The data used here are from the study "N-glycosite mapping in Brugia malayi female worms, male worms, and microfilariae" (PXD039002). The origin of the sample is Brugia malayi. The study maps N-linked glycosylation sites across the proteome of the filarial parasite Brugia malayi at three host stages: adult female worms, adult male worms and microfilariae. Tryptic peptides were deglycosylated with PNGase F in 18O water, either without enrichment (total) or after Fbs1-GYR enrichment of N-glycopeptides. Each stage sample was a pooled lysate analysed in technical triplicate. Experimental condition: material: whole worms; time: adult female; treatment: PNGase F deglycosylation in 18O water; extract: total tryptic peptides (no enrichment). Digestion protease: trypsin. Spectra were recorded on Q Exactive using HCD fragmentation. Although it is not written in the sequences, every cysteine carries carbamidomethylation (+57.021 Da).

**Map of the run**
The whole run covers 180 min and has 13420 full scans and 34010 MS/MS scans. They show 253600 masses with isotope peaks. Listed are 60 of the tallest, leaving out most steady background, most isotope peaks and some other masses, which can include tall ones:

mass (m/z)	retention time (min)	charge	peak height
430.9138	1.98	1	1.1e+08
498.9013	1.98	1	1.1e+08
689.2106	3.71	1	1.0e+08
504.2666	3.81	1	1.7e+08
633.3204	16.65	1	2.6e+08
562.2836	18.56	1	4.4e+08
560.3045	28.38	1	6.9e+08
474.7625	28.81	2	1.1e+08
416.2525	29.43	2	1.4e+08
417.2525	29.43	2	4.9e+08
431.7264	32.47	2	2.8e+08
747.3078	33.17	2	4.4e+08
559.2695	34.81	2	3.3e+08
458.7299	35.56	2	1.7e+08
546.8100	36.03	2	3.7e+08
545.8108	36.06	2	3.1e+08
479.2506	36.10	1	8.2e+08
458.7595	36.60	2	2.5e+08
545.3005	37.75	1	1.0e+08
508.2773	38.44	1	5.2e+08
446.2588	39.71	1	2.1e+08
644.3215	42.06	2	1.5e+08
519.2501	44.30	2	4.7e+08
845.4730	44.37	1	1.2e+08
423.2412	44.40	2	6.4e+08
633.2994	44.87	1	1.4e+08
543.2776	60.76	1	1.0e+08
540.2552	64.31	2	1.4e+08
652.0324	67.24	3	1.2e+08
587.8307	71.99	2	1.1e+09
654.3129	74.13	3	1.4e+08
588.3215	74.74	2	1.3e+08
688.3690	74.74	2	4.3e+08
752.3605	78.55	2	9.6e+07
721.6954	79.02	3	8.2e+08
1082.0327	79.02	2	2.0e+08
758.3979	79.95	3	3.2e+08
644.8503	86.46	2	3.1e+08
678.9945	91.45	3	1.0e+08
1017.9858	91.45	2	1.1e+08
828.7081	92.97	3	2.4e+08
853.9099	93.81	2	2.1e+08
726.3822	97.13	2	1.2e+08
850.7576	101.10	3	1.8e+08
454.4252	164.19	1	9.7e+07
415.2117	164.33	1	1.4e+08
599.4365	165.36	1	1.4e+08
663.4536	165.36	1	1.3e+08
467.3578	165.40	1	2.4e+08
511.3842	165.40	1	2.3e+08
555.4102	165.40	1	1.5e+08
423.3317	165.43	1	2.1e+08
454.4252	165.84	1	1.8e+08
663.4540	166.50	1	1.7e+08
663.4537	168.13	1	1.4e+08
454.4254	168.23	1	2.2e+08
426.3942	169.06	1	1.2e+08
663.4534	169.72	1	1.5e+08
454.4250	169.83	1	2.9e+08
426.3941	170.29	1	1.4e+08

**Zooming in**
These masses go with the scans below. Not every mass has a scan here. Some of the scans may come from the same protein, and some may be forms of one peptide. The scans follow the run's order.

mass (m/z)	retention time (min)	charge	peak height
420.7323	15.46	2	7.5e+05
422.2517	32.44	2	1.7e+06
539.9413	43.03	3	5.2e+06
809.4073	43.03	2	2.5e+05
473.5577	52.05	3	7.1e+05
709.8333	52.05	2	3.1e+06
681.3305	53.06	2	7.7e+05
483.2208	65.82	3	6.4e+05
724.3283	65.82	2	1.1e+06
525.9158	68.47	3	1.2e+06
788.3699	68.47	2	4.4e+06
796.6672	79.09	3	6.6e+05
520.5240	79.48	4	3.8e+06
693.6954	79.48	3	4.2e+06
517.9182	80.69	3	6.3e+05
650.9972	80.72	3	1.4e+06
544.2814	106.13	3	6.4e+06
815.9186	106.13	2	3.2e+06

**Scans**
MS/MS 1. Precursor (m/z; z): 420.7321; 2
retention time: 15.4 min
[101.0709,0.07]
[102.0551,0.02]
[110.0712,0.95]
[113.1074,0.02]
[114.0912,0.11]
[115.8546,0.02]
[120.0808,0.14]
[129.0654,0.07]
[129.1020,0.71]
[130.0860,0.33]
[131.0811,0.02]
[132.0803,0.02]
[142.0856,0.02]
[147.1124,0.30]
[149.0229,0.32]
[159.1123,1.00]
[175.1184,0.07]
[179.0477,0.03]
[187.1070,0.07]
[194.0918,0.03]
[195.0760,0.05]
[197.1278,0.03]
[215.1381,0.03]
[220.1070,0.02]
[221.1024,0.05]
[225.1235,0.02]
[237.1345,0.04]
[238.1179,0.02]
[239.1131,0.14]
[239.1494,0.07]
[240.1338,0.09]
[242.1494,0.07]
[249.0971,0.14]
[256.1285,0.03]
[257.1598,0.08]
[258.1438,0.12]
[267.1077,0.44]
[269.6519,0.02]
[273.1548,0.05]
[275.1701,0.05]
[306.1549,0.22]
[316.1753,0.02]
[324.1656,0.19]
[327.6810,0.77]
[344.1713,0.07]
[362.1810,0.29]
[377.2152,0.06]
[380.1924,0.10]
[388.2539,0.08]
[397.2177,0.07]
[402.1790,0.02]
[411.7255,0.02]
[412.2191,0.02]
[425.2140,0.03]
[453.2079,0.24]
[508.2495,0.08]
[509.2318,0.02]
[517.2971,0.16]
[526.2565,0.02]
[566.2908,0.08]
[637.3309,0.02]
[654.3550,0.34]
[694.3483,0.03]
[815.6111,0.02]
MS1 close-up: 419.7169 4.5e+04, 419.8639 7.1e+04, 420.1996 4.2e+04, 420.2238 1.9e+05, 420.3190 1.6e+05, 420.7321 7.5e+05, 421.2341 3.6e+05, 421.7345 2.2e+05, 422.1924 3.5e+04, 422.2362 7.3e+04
Top hit: SVHELQK, 99%
Source protein: BMA-MYO-3 (Bma-myo-3, A0A1P6BIP7)
Fragment assignments:
[101.0709,0.07] imm Q
[102.0551,0.02] imm E
[110.0712,0.95] imm H
[113.1074,0.02] ?
[114.0912,0.11] ?
[115.8546,0.02] ?
[120.0808,0.14] ?
[129.0654,0.07] ?
[129.1020,0.71] y1-H2O
[130.0860,0.33] y1-NH3
[131.0811,0.02] ?
[132.0803,0.02] ?
[142.0856,0.02] ?
[147.1124,0.30] y1
[149.0229,0.32] ?
[159.1123,1.00] a2
[175.1184,0.07] ?
[179.0477,0.03] ?
[187.1070,0.07] b2
[194.0918,0.03] ?
[195.0760,0.05] ?
[197.1278,0.03] ?
[215.1381,0.03] ?
[220.1070,0.02] ?
[221.1024,0.05] ?
[225.1235,0.02] ?
[237.1345,0.04] internal VH
[238.1179,0.02] ?
[239.1131,0.14] internal HE-CO
[239.1494,0.07] ?
[240.1338,0.09] ?
[242.1494,0.07] internal LQ
[249.0971,0.14] internal HE-H2O
[256.1285,0.03] ?
[257.1598,0.08] y2-H2O
[258.1438,0.12] y2-NH3
[267.1077,0.44] internal HE
[269.6519,0.02] ?
[273.1548,0.05] ?
[275.1701,0.05] y2
[306.1549,0.22] b3-H2O
[316.1753,0.02] ?
[324.1656,0.19] b3
[327.6810,0.77] y5²⁺
[344.1713,0.07] ?
[362.1810,0.29] internal HEL-H2O
[377.2152,0.06] y6²⁺
[380.1924,0.10] internal HEL
[388.2539,0.08] y3
[397.2177,0.07] ?
[402.1790,0.02] ?
[411.7255,0.02] prec-H2O²⁺
[412.2191,0.02] prec-NH3²⁺
[425.2140,0.03] a4
[453.2079,0.24] b4
[508.2495,0.08] internal HELQ
[509.2318,0.02] ?
[517.2971,0.16] y4
[526.2565,0.02] ?
[566.2908,0.08] b5
[637.3309,0.02] y5-NH3
[654.3550,0.34] y5
[694.3483,0.03] b6
[815.6111,0.02] ?

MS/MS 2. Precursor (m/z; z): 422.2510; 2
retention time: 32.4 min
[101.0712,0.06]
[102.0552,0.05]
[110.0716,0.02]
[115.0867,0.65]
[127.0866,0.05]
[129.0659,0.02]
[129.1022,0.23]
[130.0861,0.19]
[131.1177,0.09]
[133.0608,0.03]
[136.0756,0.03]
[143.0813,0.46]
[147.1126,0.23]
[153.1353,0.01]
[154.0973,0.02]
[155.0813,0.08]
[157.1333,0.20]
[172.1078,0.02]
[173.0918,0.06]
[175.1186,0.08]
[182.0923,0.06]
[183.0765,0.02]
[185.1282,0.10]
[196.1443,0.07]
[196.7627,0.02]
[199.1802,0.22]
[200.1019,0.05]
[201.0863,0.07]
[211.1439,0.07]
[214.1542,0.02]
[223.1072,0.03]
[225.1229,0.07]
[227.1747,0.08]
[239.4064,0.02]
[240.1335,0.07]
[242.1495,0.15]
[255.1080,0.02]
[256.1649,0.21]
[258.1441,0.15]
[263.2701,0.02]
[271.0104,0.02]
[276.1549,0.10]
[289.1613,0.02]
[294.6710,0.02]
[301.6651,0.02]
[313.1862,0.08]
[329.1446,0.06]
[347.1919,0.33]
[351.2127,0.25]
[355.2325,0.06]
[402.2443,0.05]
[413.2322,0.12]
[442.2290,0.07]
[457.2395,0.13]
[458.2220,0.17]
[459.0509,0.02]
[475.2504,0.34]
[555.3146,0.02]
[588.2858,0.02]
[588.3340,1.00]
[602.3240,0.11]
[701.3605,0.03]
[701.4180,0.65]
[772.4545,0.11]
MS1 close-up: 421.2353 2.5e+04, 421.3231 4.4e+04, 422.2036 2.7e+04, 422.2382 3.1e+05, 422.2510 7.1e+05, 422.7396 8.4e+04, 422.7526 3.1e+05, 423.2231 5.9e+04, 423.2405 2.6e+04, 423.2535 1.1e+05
Top hit: AAILQAEK, 99%
Source protein: BMA-MYO-3 (Bma-myo-3, A0A1P6BIP7)
Fragment assignments:
[101.0712,0.06] imm Q
[102.0552,0.05] imm E
[110.0716,0.02] ?
[115.0867,0.65] a2
[127.0866,0.05] ?
[129.0659,0.02] ?
[129.1022,0.23] y1-H2O
[130.0861,0.19] y1-NH3
[131.1177,0.09] ?
[133.0608,0.03] ?
[136.0756,0.03] ?
[143.0813,0.46] b2
[147.1126,0.23] y1
[153.1353,0.01] ?
[154.0973,0.02] ?
[155.0813,0.08] ?
[157.1333,0.20] internal AI-CO
[172.1078,0.02] internal QA-CO
[173.0918,0.06] internal AE-CO
[175.1186,0.08] ?
[182.0923,0.06] ?
[183.0765,0.02] internal AE-H2O
[185.1282,0.10] internal AI
[196.1443,0.07] ?
[196.7627,0.02] ?
[199.1802,0.22] internal IL-CO
[200.1019,0.05] internal QA
[201.0863,0.07] internal AE
[211.1439,0.07] ?
[214.1542,0.02] ?
[223.1072,0.03] ?
[225.1229,0.07] ?
[227.1747,0.08] internal IL
[239.4064,0.02] ?
[240.1335,0.07] ?
[242.1495,0.15] ?
[255.1080,0.02] ?
[256.1649,0.21] b3
[258.1441,0.15] y2-H2O
[263.2701,0.02] ?
[271.0104,0.02] ?
[276.1549,0.10] y2
[289.1613,0.02] ?
[294.6710,0.02] y5²⁺
[301.6651,0.02] ?
[313.1862,0.08] ?
[329.1446,0.06] internal QAE
[347.1919,0.33] y3
[351.2127,0.25] y6²⁺
[355.2325,0.06] internal ILQ
[402.2443,0.05] ?
[413.2322,0.12] ?
[442.2290,0.07] ?
[457.2395,0.13] y4-H2O
[458.2220,0.17] y4-NH3
[459.0509,0.02] ?
[475.2504,0.34] y4
[555.3146,0.02] ?
[588.2858,0.02] ?
[588.3340,1.00] y5
[602.3240,0.11] ?
[701.3605,0.03] ?
[701.4180,0.65] y6
[772.4545,0.11] y7
Probably co-isolated: QIAELNR (2+, m/z 422.24): y1 (175.1186), b2 (242.1495), y2 (289.1613), b3 (313.1862), y3 (402.2443), b4 (442.2290), b5 (555.3146), y5 (602.3240)

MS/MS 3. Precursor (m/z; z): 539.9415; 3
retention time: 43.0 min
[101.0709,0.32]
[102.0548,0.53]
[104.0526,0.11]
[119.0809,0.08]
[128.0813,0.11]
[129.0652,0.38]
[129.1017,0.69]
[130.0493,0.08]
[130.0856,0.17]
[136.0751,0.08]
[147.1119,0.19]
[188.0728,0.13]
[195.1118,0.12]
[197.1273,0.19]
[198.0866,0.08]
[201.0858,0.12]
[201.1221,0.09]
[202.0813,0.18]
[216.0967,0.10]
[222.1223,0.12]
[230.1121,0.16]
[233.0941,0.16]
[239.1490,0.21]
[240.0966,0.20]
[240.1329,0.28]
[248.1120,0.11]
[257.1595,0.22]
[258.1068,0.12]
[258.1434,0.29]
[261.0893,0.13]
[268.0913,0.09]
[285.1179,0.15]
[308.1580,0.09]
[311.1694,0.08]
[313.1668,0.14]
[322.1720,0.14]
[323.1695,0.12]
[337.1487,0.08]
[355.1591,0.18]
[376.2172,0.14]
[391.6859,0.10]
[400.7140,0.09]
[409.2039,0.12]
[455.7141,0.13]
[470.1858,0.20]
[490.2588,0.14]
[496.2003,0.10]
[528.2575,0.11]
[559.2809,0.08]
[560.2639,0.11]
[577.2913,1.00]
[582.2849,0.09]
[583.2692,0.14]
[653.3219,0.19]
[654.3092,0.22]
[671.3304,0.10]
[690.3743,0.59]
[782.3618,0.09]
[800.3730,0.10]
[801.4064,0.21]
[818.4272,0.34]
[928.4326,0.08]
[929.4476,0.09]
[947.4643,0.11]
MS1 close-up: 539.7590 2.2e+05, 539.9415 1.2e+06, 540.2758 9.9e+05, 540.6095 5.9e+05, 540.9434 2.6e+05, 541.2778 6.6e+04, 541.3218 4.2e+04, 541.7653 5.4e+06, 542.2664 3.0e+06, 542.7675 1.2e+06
Top hit: QKDDLAEQLSNTQK, 99%
Source protein: BMA-MYO-3 (Bma-myo-3, A0A1P6BIP7)
Fragment assignments:
[101.0709,0.32] a1
[102.0548,0.53] imm E
[104.0526,0.11] ?
[119.0809,0.08] ?
[128.0813,0.11] ?
[129.0652,0.38] ?
[129.1017,0.69] y1-H2O
[130.0493,0.08] ?
[130.0856,0.17] y1-NH3
[136.0751,0.08] ?
[147.1119,0.19] y1
[188.0728,0.13] ?
[195.1118,0.12] ?
[197.1273,0.19] ?
[198.0866,0.08] internal NT-H2O
[201.0858,0.12] internal AE
[201.1221,0.09] internal LS
[202.0813,0.18] internal SN
[216.0967,0.10] internal NT
[222.1223,0.12] ?
[230.1121,0.16] internal TQ
[233.0941,0.16] ?
[239.1490,0.21] b2-H2O
[240.0966,0.20] internal EQ-H2O
[240.1329,0.28] b2-NH3
[248.1120,0.11] ?
[257.1595,0.22] b2
[258.1068,0.12] internal EQ
[258.1434,0.29] y2-NH3
[261.0893,0.13] ?
[268.0913,0.09] ?
[285.1179,0.15] ?
[308.1580,0.09] ?
[311.1694,0.08] ?
[313.1668,0.14] ?
[322.1720,0.14] ?
[323.1695,0.12] ?
[337.1487,0.08] ?
[355.1591,0.18] b3-NH3
[376.2172,0.14] y3
[391.6859,0.10] b7-H2O²⁺
[400.7140,0.09] y7-H2O²⁺
[409.2039,0.12] ?
[455.7141,0.13] b8-H2O²⁺
[470.1858,0.20] b4-NH3
[490.2588,0.14] y4
[496.2003,0.10] ?
[528.2575,0.11] ?
[559.2809,0.08] y5-H2O
[560.2639,0.11] y5-NH3
[577.2913,1.00] y5
[582.2849,0.09] b5-H2O
[583.2692,0.14] b5-NH3
[653.3219,0.19] b6-H2O
[654.3092,0.22] b6-NH3
[671.3304,0.10] b6
[690.3743,0.59] y6
[782.3618,0.09] b7-H2O
[800.3730,0.10] b7
[801.4064,0.21] y7-NH3
[818.4272,0.34] y7
[928.4326,0.08] b8
[929.4476,0.09] ?
[947.4643,0.11] y8

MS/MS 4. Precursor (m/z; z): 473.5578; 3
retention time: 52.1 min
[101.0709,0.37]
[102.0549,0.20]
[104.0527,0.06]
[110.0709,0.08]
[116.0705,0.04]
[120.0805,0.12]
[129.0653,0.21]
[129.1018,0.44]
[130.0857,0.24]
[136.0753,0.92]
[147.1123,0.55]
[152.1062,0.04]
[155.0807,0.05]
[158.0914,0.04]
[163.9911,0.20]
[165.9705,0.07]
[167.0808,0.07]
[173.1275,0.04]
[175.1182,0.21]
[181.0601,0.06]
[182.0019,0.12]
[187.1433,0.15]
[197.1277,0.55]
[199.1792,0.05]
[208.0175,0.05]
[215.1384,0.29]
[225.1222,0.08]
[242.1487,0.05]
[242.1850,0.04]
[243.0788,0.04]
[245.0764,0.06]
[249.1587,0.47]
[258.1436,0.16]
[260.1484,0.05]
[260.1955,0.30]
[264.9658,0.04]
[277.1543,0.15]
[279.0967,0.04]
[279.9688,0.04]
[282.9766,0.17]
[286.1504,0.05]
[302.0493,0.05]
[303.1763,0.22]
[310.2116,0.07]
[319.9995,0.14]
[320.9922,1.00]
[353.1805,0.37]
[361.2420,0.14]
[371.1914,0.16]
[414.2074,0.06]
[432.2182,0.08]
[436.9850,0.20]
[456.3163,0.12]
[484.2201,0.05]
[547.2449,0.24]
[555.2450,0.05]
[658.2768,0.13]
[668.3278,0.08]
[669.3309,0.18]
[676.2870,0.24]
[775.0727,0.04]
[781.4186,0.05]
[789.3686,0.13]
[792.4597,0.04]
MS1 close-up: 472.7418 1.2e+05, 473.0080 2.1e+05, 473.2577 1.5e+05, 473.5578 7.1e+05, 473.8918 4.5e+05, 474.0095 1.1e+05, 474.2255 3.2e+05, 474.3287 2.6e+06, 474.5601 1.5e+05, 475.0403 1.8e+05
Top hit: ELQMQIEDEQR, 99%
Source protein: BMA-MYO-3 (Bma-myo-3, A0A1P6BIP7)
Fragment assignments:
[101.0709,0.37] imm Q
[102.0549,0.20] a1
[104.0527,0.06] imm M
[110.0709,0.08] ?
[116.0705,0.04] ?
[120.0805,0.12] ?
[129.0653,0.21] ?
[129.1018,0.44] ?
[130.0857,0.24] ?
[136.0753,0.92] ?
[147.1123,0.55] ?
[152.1062,0.04] ?
[155.0807,0.05] ?
[158.0914,0.04] y1-NH3
[163.9911,0.20] ?
[165.9705,0.07] ?
[167.0808,0.07] ?
[173.1275,0.04] ?
[175.1182,0.21] y1
[181.0601,0.06] ?
[182.0019,0.12] ?
[187.1433,0.15] ?
[197.1277,0.55] ?
[199.1792,0.05] ?
[208.0175,0.05] ?
[215.1384,0.29] a2
[225.1222,0.08] b2-H2O
[242.1487,0.05] ?
[242.1850,0.04] ?
[243.0788,0.04] ?
[245.0764,0.06] ?
[249.1587,0.47] ?
[258.1436,0.16] ?
[260.1484,0.05] ?
[260.1955,0.30] ?
[264.9658,0.04] ?
[277.1543,0.15] ?
[279.0967,0.04] ?
[279.9688,0.04] ?
[282.9766,0.17] ?
[286.1504,0.05] y2-NH3
[302.0493,0.05] ?
[303.1763,0.22] y2
[310.2116,0.07] ?
[319.9995,0.14] ?
[320.9922,1.00] ?
[353.1805,0.37] b3-H2O
[361.2420,0.14] ?
[371.1914,0.16] b3
[414.2074,0.06] y3-H2O
[432.2182,0.08] y3
[436.9850,0.20] ?
[456.3163,0.12] ?
[484.2201,0.05] b4-H2O
[547.2449,0.24] y4
[555.2450,0.05] ?
[658.2768,0.13] y5-H2O
[668.3278,0.08] ?
[669.3309,0.18] ?
[676.2870,0.24] y5
[775.0727,0.04] ?
[781.4186,0.05] ?
[789.3686,0.13] y6
[792.4597,0.04] ?

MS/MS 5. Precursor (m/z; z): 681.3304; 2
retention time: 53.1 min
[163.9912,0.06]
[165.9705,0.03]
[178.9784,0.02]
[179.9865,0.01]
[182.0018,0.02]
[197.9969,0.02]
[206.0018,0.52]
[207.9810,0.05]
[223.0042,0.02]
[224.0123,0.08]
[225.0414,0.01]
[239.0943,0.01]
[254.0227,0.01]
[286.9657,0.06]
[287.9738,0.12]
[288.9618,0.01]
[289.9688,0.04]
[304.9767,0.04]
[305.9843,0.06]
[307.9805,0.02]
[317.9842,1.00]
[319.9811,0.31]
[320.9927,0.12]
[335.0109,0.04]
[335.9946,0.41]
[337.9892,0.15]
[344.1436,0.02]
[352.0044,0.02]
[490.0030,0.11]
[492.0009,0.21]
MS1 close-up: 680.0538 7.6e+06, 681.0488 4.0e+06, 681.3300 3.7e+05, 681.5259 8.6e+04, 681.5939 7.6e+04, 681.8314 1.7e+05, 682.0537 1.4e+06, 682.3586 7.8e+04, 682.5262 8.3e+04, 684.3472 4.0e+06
Top hit: DDLAEQLSNTQK, 60%
Source protein: BMA-MYO-3 (Bma-myo-3, A0A1P6BIP7), if the peptide is right
Fragment assignments:
[163.9912,0.06] ?
[165.9705,0.03] ?
[178.9784,0.02] ?
[179.9865,0.01] ?
[182.0018,0.02] ?
[197.9969,0.02] ?
[206.0018,0.52] ?
[207.9810,0.05] ?
[223.0042,0.02] ?
[224.0123,0.08] ?
[225.0414,0.01] ?
[239.0943,0.01] ?
[254.0227,0.01] ?
[286.9657,0.06] ?
[287.9738,0.12] ?
[288.9618,0.01] ?
[289.9688,0.04] ?
[304.9767,0.04] ?
[305.9843,0.06] ?
[307.9805,0.02] ?
[317.9842,1.00] ?
[319.9811,0.31] ?
[320.9927,0.12] ?
[335.0109,0.04] ?
[335.9946,0.41] ?
[337.9892,0.15] ?
[344.1436,0.02] b3
[352.0044,0.02] ?
[490.0030,0.11] ?
[492.0009,0.21] ?

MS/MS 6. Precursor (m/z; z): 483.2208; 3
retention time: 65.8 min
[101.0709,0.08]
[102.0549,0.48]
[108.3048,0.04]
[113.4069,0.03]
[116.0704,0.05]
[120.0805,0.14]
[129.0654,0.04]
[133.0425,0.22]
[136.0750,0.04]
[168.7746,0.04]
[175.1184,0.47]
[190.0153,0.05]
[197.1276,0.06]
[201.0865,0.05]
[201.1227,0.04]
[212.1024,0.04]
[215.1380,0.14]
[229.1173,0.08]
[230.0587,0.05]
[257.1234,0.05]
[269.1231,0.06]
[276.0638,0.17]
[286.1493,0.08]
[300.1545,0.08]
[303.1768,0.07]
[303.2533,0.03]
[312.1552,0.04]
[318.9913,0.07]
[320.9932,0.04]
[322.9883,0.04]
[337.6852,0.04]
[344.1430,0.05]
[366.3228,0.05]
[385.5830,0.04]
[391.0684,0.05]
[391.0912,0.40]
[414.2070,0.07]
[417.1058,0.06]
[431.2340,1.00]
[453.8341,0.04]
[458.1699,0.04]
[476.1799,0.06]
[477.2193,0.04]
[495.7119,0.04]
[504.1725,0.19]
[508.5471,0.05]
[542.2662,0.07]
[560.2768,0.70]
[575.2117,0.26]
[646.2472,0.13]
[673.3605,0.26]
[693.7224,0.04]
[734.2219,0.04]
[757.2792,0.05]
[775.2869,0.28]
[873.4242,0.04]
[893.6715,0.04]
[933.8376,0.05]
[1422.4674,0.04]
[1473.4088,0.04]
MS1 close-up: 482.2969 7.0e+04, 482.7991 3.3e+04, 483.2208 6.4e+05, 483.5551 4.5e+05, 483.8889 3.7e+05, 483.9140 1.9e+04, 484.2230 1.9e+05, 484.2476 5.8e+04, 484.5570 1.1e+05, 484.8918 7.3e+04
Top hit: CDDLAAELEGAQR, 99%
Source protein: BMA-MYO-3 (Bma-myo-3, A0A1P6BIP7)
Fragment assignments:
[101.0709,0.08] imm Q
[102.0549,0.48] imm E
[108.3048,0.04] ?
[113.4069,0.03] ?
[116.0704,0.05] ?
[120.0805,0.14] ?
[129.0654,0.04] internal GA
[133.0425,0.22] a1
[136.0750,0.04] ?
[168.7746,0.04] ?
[175.1184,0.47] y1
[190.0153,0.05] ?
[197.1276,0.06] ?
[201.0865,0.05] internal AE
[201.1227,0.04] internal DL-CO
[212.1024,0.04] ?
[215.1380,0.14] ?
[229.1173,0.08] internal DL
[230.0587,0.05] ?
[257.1234,0.05] internal GAQ
[269.1231,0.06] ?
[276.0638,0.17] b2
[286.1493,0.08] y2-NH3
[300.1545,0.08] internal DLA
[303.1768,0.07] y2
[303.2533,0.03] ?
[312.1552,0.04] ?
[318.9913,0.07] ?
[320.9932,0.04] ?
[322.9883,0.04] ?
[337.6852,0.04] ?
[344.1430,0.05] internal DDL
[366.3228,0.05] ?
[385.5830,0.04] ?
[391.0684,0.05] ?
[391.0912,0.40] b3
[414.2070,0.07] y4-NH3
[417.1058,0.06] ?
[431.2340,1.00] y4
[453.8341,0.04] ?
[458.1699,0.04] ?
[476.1799,0.06] a4
[477.2193,0.04] prec-H2O³⁺
[495.7119,0.04] ?
[504.1725,0.19] b4
[508.5471,0.05] ?
[542.2662,0.07] y5-H2O
[560.2768,0.70] y5
[575.2117,0.26] b5
[646.2472,0.13] b6
[673.3605,0.26] y6
[693.7224,0.04] ?
[734.2219,0.04] ?
[757.2792,0.05] b7-H2O
[775.2869,0.28] b7
[873.4242,0.04] ?
[893.6715,0.04] ?
[933.8376,0.05] ?
[1422.4674,0.04] ?
[1473.4088,0.04] ?

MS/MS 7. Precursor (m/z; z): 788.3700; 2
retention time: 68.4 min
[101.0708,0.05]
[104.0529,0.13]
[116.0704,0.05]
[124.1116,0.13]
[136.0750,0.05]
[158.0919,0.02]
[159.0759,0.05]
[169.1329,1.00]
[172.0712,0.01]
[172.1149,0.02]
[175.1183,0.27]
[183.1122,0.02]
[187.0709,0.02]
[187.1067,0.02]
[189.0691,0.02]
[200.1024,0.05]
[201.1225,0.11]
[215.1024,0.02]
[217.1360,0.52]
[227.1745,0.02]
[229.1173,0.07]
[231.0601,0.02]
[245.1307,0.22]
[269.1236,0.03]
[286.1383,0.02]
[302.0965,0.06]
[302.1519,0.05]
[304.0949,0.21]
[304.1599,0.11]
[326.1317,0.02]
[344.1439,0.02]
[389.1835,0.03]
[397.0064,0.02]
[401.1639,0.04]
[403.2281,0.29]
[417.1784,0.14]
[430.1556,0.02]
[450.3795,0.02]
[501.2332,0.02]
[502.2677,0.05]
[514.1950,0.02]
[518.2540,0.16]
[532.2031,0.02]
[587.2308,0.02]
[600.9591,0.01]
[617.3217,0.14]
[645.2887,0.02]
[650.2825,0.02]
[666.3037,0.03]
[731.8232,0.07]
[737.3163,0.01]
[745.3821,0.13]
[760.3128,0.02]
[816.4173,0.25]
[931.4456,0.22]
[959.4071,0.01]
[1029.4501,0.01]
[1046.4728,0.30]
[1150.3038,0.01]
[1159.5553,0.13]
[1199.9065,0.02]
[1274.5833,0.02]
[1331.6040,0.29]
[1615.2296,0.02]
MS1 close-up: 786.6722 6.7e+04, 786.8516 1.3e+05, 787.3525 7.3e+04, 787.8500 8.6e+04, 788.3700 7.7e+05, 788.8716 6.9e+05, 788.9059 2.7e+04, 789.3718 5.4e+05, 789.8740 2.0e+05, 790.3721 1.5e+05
Top hit: LMGDLDDAQVDVER, 99%
Source protein: BMA-MYO-3 (Bma-myo-3, A0A1P6BIP7)
Fragment assignments:
[101.0708,0.05] imm Q
[104.0529,0.13] imm M
[116.0704,0.05] ?
[124.1116,0.13] ?
[136.0750,0.05] ?
[158.0919,0.02] y1-NH3
[159.0759,0.05] internal DA-CO
[169.1329,1.00] ?
[172.0712,0.01] ?
[172.1149,0.02] ?
[175.1183,0.27] y1
[183.1122,0.02] ?
[187.0709,0.02] internal DA
[187.1067,0.02] internal VD-CO
[189.0691,0.02] internal MG
[200.1024,0.05] internal AQ
[201.1225,0.11] internal DL-CO
[215.1024,0.02] internal VD
[217.1360,0.52] a2
[227.1745,0.02] ?
[229.1173,0.07] internal DL
[231.0601,0.02] internal DD
[245.1307,0.22] b2
[269.1236,0.03] ?
[286.1383,0.02] internal GDL
[302.0965,0.06] internal DDA
[302.1519,0.05] b3
[304.0949,0.21] internal MGD
[304.1599,0.11] y2
[326.1317,0.02] ?
[344.1439,0.02] internal DLD
[389.1835,0.03] a4
[397.0064,0.02] ?
[401.1639,0.04] internal GDLD
[403.2281,0.29] y3
[417.1784,0.14] b4
[430.1556,0.02] internal DDAQ
[450.3795,0.02] ?
[501.2332,0.02] y4-NH3
[502.2677,0.05] ?
[514.1950,0.02] ?
[518.2540,0.16] y4
[532.2031,0.02] ?
[587.2308,0.02] ?
[600.9591,0.01] ?
[617.3217,0.14] y5
[645.2887,0.02] b6
[650.2825,0.02] ?
[666.3037,0.03] y12²⁺
[731.8232,0.07] y13²⁺
[737.3163,0.01] ?
[745.3821,0.13] y6
[760.3128,0.02] b7
[816.4173,0.25] y7
[931.4456,0.22] y8
[959.4071,0.01] b9
[1029.4501,0.01] y9-NH3
[1046.4728,0.30] y9
[1150.3038,0.01] ?
[1159.5553,0.13] y10
[1199.9065,0.02] ?
[1274.5833,0.02] y11
[1331.6040,0.29] y12
[1615.2296,0.02] ?

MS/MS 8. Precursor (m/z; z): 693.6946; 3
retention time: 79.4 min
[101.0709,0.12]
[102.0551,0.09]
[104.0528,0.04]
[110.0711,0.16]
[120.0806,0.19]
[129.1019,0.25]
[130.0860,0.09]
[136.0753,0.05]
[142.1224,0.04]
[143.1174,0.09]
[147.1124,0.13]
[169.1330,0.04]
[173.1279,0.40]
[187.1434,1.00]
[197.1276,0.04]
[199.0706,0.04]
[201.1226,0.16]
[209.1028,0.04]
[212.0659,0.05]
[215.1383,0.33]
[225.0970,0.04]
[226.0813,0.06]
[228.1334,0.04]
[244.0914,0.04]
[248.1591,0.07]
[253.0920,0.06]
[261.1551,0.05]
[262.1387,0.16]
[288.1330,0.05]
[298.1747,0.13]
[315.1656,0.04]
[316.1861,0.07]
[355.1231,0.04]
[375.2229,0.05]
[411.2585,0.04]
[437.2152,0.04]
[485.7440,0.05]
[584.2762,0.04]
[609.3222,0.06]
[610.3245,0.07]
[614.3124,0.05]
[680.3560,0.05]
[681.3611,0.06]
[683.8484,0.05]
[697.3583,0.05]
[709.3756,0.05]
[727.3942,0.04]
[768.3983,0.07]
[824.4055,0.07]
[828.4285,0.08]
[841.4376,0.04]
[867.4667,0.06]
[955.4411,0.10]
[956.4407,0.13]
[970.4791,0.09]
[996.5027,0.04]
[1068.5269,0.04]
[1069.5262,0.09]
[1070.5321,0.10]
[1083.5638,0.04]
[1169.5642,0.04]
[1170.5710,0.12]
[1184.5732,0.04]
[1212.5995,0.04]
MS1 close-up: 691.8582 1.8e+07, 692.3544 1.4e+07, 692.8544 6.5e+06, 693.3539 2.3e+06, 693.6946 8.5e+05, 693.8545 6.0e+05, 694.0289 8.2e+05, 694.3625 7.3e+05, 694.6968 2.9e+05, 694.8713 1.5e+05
Top hit: KLEQDINELEVALDHANK, 99%
Source protein: BMA-MYO-3 (Bma-myo-3, A0A1P6BIP7)
Fragment assignments:
[101.0709,0.12] imm Q
[102.0551,0.09] imm E
[104.0528,0.04] ?
[110.0711,0.16] imm H
[120.0806,0.19] ?
[129.1019,0.25] y1-H2O
[130.0860,0.09] y1-NH3
[136.0753,0.05] ?
[142.1224,0.04] ?
[143.1174,0.09] ?
[147.1124,0.13] y1
[169.1330,0.04] ?
[173.1279,0.40] ?
[187.1434,1.00] ?
[197.1276,0.04] ?
[199.0706,0.04] ?
[201.1226,0.16] ?
[209.1028,0.04] ?
[212.0659,0.05] ?
[215.1383,0.33] ?
[225.0970,0.04] ?
[226.0813,0.06] ?
[228.1334,0.04] ?
[244.0914,0.04] ?
[248.1591,0.07] ?
[253.0920,0.06] ?
[261.1551,0.05] y2
[262.1387,0.16] ?
[288.1330,0.05] ?
[298.1747,0.13] ?
[315.1656,0.04] y3-NH3
[316.1861,0.07] ?
[355.1231,0.04] ?
[375.2229,0.05] ?
[411.2585,0.04] ?
[437.2152,0.04] ?
[485.7440,0.05] b8²⁺
[584.2762,0.04] y5
[609.3222,0.06] ?
[610.3245,0.07] ?
[614.3124,0.05] b5
[680.3560,0.05] ?
[681.3611,0.06] ?
[683.8484,0.05] ?
[697.3583,0.05] y6
[709.3756,0.05] ?
[727.3942,0.04] b6
[768.3983,0.07] y7
[824.4055,0.07] b7-NH3
[828.4285,0.08] ?
[841.4376,0.04] b7
[867.4667,0.06] y8
[955.4411,0.10] ?
[956.4407,0.13] ?
[970.4791,0.09] b8
[996.5027,0.04] y9
[1068.5269,0.04] ?
[1069.5262,0.09] ?
[1070.5321,0.10] ?
[1083.5638,0.04] b9
[1169.5642,0.04] ?
[1170.5710,0.12] ?
[1184.5732,0.04] ?
[1212.5995,0.04] b10

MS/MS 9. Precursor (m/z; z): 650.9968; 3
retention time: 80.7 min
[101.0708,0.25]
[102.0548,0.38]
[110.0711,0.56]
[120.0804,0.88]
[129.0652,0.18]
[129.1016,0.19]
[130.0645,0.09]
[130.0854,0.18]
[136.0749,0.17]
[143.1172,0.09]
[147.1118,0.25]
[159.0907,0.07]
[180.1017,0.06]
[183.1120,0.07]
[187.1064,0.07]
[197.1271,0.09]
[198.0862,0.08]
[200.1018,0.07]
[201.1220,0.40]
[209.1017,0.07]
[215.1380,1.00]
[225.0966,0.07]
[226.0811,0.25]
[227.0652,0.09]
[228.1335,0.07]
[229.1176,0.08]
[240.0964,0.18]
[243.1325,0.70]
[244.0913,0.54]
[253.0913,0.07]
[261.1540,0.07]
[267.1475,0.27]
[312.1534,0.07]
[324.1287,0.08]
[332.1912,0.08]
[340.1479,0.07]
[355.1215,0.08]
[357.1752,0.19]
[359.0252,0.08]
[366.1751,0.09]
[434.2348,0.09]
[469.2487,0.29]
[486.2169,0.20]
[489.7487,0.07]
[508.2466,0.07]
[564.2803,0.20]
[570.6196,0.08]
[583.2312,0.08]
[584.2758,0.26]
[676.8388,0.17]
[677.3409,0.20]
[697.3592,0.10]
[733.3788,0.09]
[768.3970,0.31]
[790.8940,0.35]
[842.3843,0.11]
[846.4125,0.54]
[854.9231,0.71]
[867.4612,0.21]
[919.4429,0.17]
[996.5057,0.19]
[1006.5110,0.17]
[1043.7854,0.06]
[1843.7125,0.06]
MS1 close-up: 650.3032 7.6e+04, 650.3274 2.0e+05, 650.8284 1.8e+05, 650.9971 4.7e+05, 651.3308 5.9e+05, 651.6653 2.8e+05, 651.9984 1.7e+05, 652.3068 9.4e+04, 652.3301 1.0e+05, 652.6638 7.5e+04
Against scan 8, the neutral mass is about 128.09 Da lighter. Shared peaks include scan 8's y1, y2, y5, y6, y7, y8 and y9. Moved by the same mass: scan 8's b5 to 486.2169 (b4 here), b8 to 842.3843 (b7 here).
Top hit: LEQDINELEVALDHANK, 99%
Source protein: BMA-MYO-3 (Bma-myo-3, A0A1P6BIP7)
Fragment assignments:
[101.0708,0.25] imm Q
[102.0548,0.38] imm E
[110.0711,0.56] imm H
[120.0804,0.88] ?
[129.0652,0.18] ?
[129.1016,0.19] y1-H2O
[130.0645,0.09] ?
[130.0854,0.18] y1-NH3
[136.0749,0.17] ?
[143.1172,0.09] ?
[147.1118,0.25] y1
[159.0907,0.07] ?
[180.1017,0.06] ?
[183.1120,0.07] ?
[187.1064,0.07] ?
[197.1271,0.09] ?
[198.0862,0.08] ?
[200.1018,0.07] ?
[201.1220,0.40] internal DI-CO
[209.1017,0.07] internal HA
[215.1380,1.00] a2
[225.0966,0.07] internal DH-CO
[226.0811,0.25] ?
[227.0652,0.09] ?
[228.1335,0.07] internal IN
[229.1176,0.08] internal DI
[240.0964,0.18] ?
[243.1325,0.70] b2
[244.0913,0.54] internal QD
[253.0913,0.07] internal DH
[261.1540,0.07] y2
[267.1475,0.27] ?
[312.1534,0.07] ?
[324.1287,0.08] internal DHA
[332.1912,0.08] y3
[340.1479,0.07] ?
[355.1215,0.08] ?
[357.1752,0.19] internal QDI
[359.0252,0.08] ?
[366.1751,0.09] internal LDH
[434.2348,0.09] y8²⁺
[469.2487,0.29] y4
[486.2169,0.20] b4
[489.7487,0.07] y9-H2O²⁺
[508.2466,0.07] ?
[564.2803,0.20] ?
[570.6196,0.08] ?
[583.2312,0.08] ?
[584.2758,0.26] y5
[676.8388,0.17] y12²⁺
[677.3409,0.20] y12²⁺ 13C
[697.3592,0.10] y6
[733.3788,0.09] y13²⁺
[768.3970,0.31] y7
[790.8940,0.35] y14²⁺
[842.3843,0.11] b7
[846.4125,0.54] y15-NH3²⁺
[854.9231,0.71] y15²⁺
[867.4612,0.21] y8
[919.4429,0.17] y16²⁺
[996.5057,0.19] y9
[1006.5110,0.17] ?
[1043.7854,0.06] ?
[1843.7125,0.06] ?

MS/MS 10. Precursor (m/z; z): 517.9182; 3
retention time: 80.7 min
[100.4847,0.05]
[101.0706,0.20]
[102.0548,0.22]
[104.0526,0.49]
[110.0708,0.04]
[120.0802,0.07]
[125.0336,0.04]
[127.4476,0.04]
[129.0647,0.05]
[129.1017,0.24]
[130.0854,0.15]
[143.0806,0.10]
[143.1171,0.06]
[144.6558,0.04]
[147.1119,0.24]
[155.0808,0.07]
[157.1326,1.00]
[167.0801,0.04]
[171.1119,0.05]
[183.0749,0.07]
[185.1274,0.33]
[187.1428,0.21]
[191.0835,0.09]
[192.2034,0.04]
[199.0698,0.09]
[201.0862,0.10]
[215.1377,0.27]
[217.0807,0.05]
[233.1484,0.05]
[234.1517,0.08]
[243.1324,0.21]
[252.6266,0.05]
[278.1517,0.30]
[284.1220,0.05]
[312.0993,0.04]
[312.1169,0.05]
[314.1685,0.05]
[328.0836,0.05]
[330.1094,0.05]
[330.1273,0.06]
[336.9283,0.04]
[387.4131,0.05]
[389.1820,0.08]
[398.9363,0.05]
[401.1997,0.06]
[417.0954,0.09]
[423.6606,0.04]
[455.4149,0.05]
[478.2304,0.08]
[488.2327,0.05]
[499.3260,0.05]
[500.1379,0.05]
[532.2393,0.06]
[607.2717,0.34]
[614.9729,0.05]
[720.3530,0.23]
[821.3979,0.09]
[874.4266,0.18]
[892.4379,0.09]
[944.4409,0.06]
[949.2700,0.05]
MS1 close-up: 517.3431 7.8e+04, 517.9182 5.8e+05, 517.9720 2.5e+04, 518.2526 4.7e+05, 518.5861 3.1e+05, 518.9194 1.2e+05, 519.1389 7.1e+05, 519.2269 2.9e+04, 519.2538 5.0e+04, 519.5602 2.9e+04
Top hit: ALESMQATLEAEMK, 99%
Source protein: BMA-MYO-3 (Bma-myo-3, A0A1P6BIP7)
Fragment assignments:
[100.4847,0.05] ?
[101.0706,0.20] imm Q
[102.0548,0.22] imm E
[104.0526,0.49] imm M
[110.0708,0.04] ?
[120.0802,0.07] ?
[125.0336,0.04] ?
[127.4476,0.04] ?
[129.0647,0.05] ?
[129.1017,0.24] y1-H2O
[130.0854,0.15] y1-NH3
[143.0806,0.10] ?
[143.1171,0.06] ?
[144.6558,0.04] ?
[147.1119,0.24] y1
[155.0808,0.07] ?
[157.1326,1.00] a2
[167.0801,0.04] ?
[171.1119,0.05] ?
[183.0749,0.07] internal EA-H2O
[185.1274,0.33] b2
[187.1428,0.21] internal TL-CO
[191.0835,0.09] ?
[192.2034,0.04] ?
[199.0698,0.09] internal ES-H2O
[201.0862,0.10] internal EA
[215.1377,0.27] internal TL
[217.0807,0.05] internal ES
[233.1484,0.05] ?
[234.1517,0.08] ?
[243.1324,0.21] internal LE
[252.6266,0.05] ?
[278.1517,0.30] y2
[284.1220,0.05] ?
[312.0993,0.04] ?
[312.1169,0.05] internal EAE-H2O
[314.1685,0.05] b3
[328.0836,0.05] ?
[330.1094,0.05] ?
[330.1273,0.06] internal EAE
[336.9283,0.04] ?
[387.4131,0.05] ?
[389.1820,0.08] y3-H2O
[398.9363,0.05] ?
[401.1997,0.06] b4
[417.0954,0.09] ?
[423.6606,0.04] ?
[455.4149,0.05] ?
[478.2304,0.08] y4
[488.2327,0.05] ?
[499.3260,0.05] ?
[500.1379,0.05] ?
[532.2393,0.06] b5
[607.2717,0.34] y5
[614.9729,0.05] ?
[720.3530,0.23] y6
[821.3979,0.09] y7
[874.4266,0.18] y8-H2O
[892.4379,0.09] y8
[944.4409,0.06] ?
[949.2700,0.05] ?

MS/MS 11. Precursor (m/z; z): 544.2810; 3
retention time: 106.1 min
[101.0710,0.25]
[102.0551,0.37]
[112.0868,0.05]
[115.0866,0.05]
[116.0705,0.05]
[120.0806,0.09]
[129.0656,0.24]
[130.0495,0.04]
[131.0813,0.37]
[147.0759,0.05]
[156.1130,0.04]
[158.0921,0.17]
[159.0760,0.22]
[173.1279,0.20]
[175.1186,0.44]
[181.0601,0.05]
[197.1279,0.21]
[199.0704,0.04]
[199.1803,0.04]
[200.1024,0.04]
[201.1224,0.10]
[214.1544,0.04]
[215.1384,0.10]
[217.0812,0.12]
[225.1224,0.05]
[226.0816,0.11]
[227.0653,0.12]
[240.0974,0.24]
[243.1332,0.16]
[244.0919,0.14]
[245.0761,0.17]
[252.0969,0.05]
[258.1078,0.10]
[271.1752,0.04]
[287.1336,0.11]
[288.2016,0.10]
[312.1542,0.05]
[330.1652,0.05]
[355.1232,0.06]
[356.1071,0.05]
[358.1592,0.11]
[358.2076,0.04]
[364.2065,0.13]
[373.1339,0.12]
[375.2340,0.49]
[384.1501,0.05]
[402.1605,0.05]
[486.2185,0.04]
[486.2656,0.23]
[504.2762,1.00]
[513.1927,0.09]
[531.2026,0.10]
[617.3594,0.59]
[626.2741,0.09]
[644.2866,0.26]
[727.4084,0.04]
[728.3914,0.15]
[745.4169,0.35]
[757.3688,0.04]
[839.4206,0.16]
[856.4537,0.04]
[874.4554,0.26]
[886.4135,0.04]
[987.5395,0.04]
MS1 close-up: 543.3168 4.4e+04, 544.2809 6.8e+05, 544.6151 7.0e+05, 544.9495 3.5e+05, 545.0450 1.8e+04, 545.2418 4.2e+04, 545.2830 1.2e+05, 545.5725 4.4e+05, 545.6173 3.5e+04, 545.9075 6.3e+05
Top hit: SAQDELLEQIESLR, 99%
Source protein: BMA-MYO-3 (Bma-myo-3, A0A1P6BIP7)
Fragment assignments:
[101.0710,0.25] imm Q
[102.0551,0.37] imm E
[112.0868,0.05] imm R-NH3
[115.0866,0.05] ?
[116.0705,0.05] ?
[120.0806,0.09] ?
[129.0656,0.24] ?
[130.0495,0.04] ?
[131.0813,0.37] a2
[147.0759,0.05] ?
[156.1130,0.04] ?
[158.0921,0.17] y1-NH3
[159.0760,0.22] b2
[173.1279,0.20] internal SL-CO
[175.1186,0.44] y1
[181.0601,0.05] ?
[197.1279,0.21] ?
[199.0704,0.04] internal ES-H2O
[199.1803,0.04] ?
[200.1024,0.04] internal AQ
[201.1224,0.10] internal SL
[214.1544,0.04] ?
[215.1384,0.10] internal EL-CO
[217.0812,0.12] internal ES
[225.1224,0.05] internal EL-H2O
[226.0816,0.11] ?
[227.0653,0.12] internal DE-H2O
[240.0974,0.24] internal EQ-H2O
[243.1332,0.16] internal EL
[244.0919,0.14] internal QD
[245.0761,0.17] internal DE
[252.0969,0.05] ?
[258.1078,0.10] internal EQ
[271.1752,0.04] y2-NH3
[287.1336,0.11] b3
[288.2016,0.10] y2
[312.1542,0.05] internal IES-H2O
[330.1652,0.05] internal IES
[355.1232,0.06] internal QDE-H2O
[356.1071,0.05] ?
[358.1592,0.11] internal DEL
[358.2076,0.04] y3-NH3
[364.2065,0.13] y6-H2O²⁺
[373.1339,0.12] internal QDE
[375.2340,0.49] y3
[384.1501,0.05] b4-H2O
[402.1605,0.05] b4
[486.2185,0.04] internal QDEL
[486.2656,0.23] y4-H2O
[504.2762,1.00] y4
[513.1927,0.09] b5-H2O
[531.2026,0.10] b5
[617.3594,0.59] y5
[626.2741,0.09] b6-H2O
[644.2866,0.26] b6
[727.4084,0.04] y6-H2O
[728.3914,0.15] y6-NH3
[745.4169,0.35] y6
[757.3688,0.04] b7
[839.4206,0.16] ?
[856.4537,0.04] y7-H2O
[874.4554,0.26] y7
[886.4135,0.04] b8
[987.5395,0.04] y8

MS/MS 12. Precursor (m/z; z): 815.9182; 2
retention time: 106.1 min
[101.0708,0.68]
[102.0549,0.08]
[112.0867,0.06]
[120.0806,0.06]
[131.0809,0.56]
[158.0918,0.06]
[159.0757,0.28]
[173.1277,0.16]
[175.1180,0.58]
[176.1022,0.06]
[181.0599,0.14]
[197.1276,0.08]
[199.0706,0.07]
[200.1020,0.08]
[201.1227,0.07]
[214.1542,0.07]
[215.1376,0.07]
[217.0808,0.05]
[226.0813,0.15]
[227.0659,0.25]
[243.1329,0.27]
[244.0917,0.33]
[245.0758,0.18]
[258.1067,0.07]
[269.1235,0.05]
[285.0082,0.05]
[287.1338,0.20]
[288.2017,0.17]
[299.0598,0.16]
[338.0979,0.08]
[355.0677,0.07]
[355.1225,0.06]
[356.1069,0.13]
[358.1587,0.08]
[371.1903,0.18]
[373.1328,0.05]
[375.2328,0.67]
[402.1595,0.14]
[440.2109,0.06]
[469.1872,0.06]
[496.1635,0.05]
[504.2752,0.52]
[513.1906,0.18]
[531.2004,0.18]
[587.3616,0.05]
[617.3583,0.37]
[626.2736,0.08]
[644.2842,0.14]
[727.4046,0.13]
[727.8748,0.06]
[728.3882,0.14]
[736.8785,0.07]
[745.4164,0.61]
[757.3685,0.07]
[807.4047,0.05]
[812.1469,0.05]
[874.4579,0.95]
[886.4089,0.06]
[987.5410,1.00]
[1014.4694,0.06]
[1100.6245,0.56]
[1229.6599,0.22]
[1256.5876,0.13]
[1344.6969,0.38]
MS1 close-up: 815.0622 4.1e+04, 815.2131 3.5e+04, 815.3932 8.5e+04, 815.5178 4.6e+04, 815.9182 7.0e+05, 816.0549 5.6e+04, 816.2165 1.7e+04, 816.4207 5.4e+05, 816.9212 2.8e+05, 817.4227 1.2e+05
Same neutral mass as scan 11, in a different charge state and at about the same time. The peaks in common include that scan's y1, y2, y3, y4, y5, y6, y7 and y8.
Top hit: SAQDELLEQIESLR, 99%
Source protein: BMA-MYO-3 (Bma-myo-3, A0A1P6BIP7)
Fragment assignments:
[101.0708,0.68] imm Q
[102.0549,0.08] imm E
[112.0867,0.06] imm R-NH3
[120.0806,0.06] ?
[131.0809,0.56] a2
[158.0918,0.06] y1-NH3
[159.0757,0.28] b2
[173.1277,0.16] internal SL-CO
[175.1180,0.58] y1
[176.1022,0.06] ?
[181.0599,0.14] ?
[197.1276,0.08] ?
[199.0706,0.07] internal ES-H2O
[200.1020,0.08] internal AQ
[201.1227,0.07] internal SL
[214.1542,0.07] ?
[215.1376,0.07] internal EL-CO
[217.0808,0.05] internal ES
[226.0813,0.15] ?
[227.0659,0.25] internal DE-H2O
[243.1329,0.27] internal EL
[244.0917,0.33] internal QD
[245.0758,0.18] internal DE
[258.1067,0.07] internal EQ
[269.1235,0.05] b3-H2O
[285.0082,0.05] ?
[287.1338,0.20] b3
[288.2017,0.17] y2
[299.0598,0.16] ?
[338.0979,0.08] ?
[355.0677,0.07] ?
[355.1225,0.06] internal QDE-H2O
[356.1069,0.13] ?
[358.1587,0.08] internal DEL
[371.1903,0.18] internal LEQ
[373.1328,0.05] internal QDE
[375.2328,0.67] y3
[402.1595,0.14] b4
[440.2109,0.06] ?
[469.1872,0.06] ?
[496.1635,0.05] ?
[504.2752,0.52] y4
[513.1906,0.18] b5-H2O
[531.2004,0.18] b5
[587.3616,0.05] ?
[617.3583,0.37] y5
[626.2736,0.08] b6-H2O
[644.2842,0.14] b6
[727.4046,0.13] y6-H2O
[727.8748,0.06] y12-H2O²⁺
[728.3882,0.14] y6-NH3
[736.8785,0.07] y12²⁺
[745.4164,0.61] y6
[757.3685,0.07] b7
[807.4047,0.05] prec-NH3²⁺
[812.1469,0.05] ?
[874.4579,0.95] y7
[886.4089,0.06] b8
[987.5410,1.00] y8
[1014.4694,0.06] b9
[1100.6245,0.56] y9
[1229.6599,0.22] y10
[1256.5876,0.13] b11
[1344.6969,0.38] y11

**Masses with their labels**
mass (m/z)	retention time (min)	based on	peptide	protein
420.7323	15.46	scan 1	SVHELQK	Bma-myo-3
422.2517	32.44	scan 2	AAILQAEK	Bma-myo-3
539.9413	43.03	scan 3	QKDDLAEQLSNTQK	Bma-myo-3
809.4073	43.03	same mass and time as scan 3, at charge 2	QKDDLAEQLSNTQK	Bma-myo-3
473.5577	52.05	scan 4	ELQMQIEDEQR	Bma-myo-3
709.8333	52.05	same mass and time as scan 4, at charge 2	ELQMQIEDEQR	Bma-myo-3
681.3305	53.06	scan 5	DDLAEQLSNTQK (uncertain)	Bma-myo-3, if the peptide is right
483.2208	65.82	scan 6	CDDLAAELEGAQR	Bma-myo-3
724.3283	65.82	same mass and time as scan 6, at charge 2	CDDLAAELEGAQR	Bma-myo-3
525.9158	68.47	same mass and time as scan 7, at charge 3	LMGDLDDAQVDVER	Bma-myo-3
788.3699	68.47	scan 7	LMGDLDDAQVDVER	Bma-myo-3
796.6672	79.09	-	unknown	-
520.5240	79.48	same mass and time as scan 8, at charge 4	KLEQDINELEVALDHANK	Bma-myo-3
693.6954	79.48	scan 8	KLEQDINELEVALDHANK	Bma-myo-3
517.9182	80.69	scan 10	ALESMQATLEAEMK	Bma-myo-3
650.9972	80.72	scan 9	LEQDINELEVALDHANK	Bma-myo-3
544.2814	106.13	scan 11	SAQDELLEQIESLR	Bma-myo-3
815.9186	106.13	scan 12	SAQDELLEQIESLR	Bma-myo-3

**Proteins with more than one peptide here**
- Scans 1, 2, 3, 4, 6, 7, 8, 9, 10, 11 and 12: 10 peptides of BMA-MYO-3 (Bma-myo-3, A0A1P6BIP7). These scans cover residues 1435-1448, 1474-1486, 1500-1513, 1536-1542, 1607-1620, 1631-1648, 1666-1690 and 1692-1699 of its 1965 residues. Scan 5 may belong here too.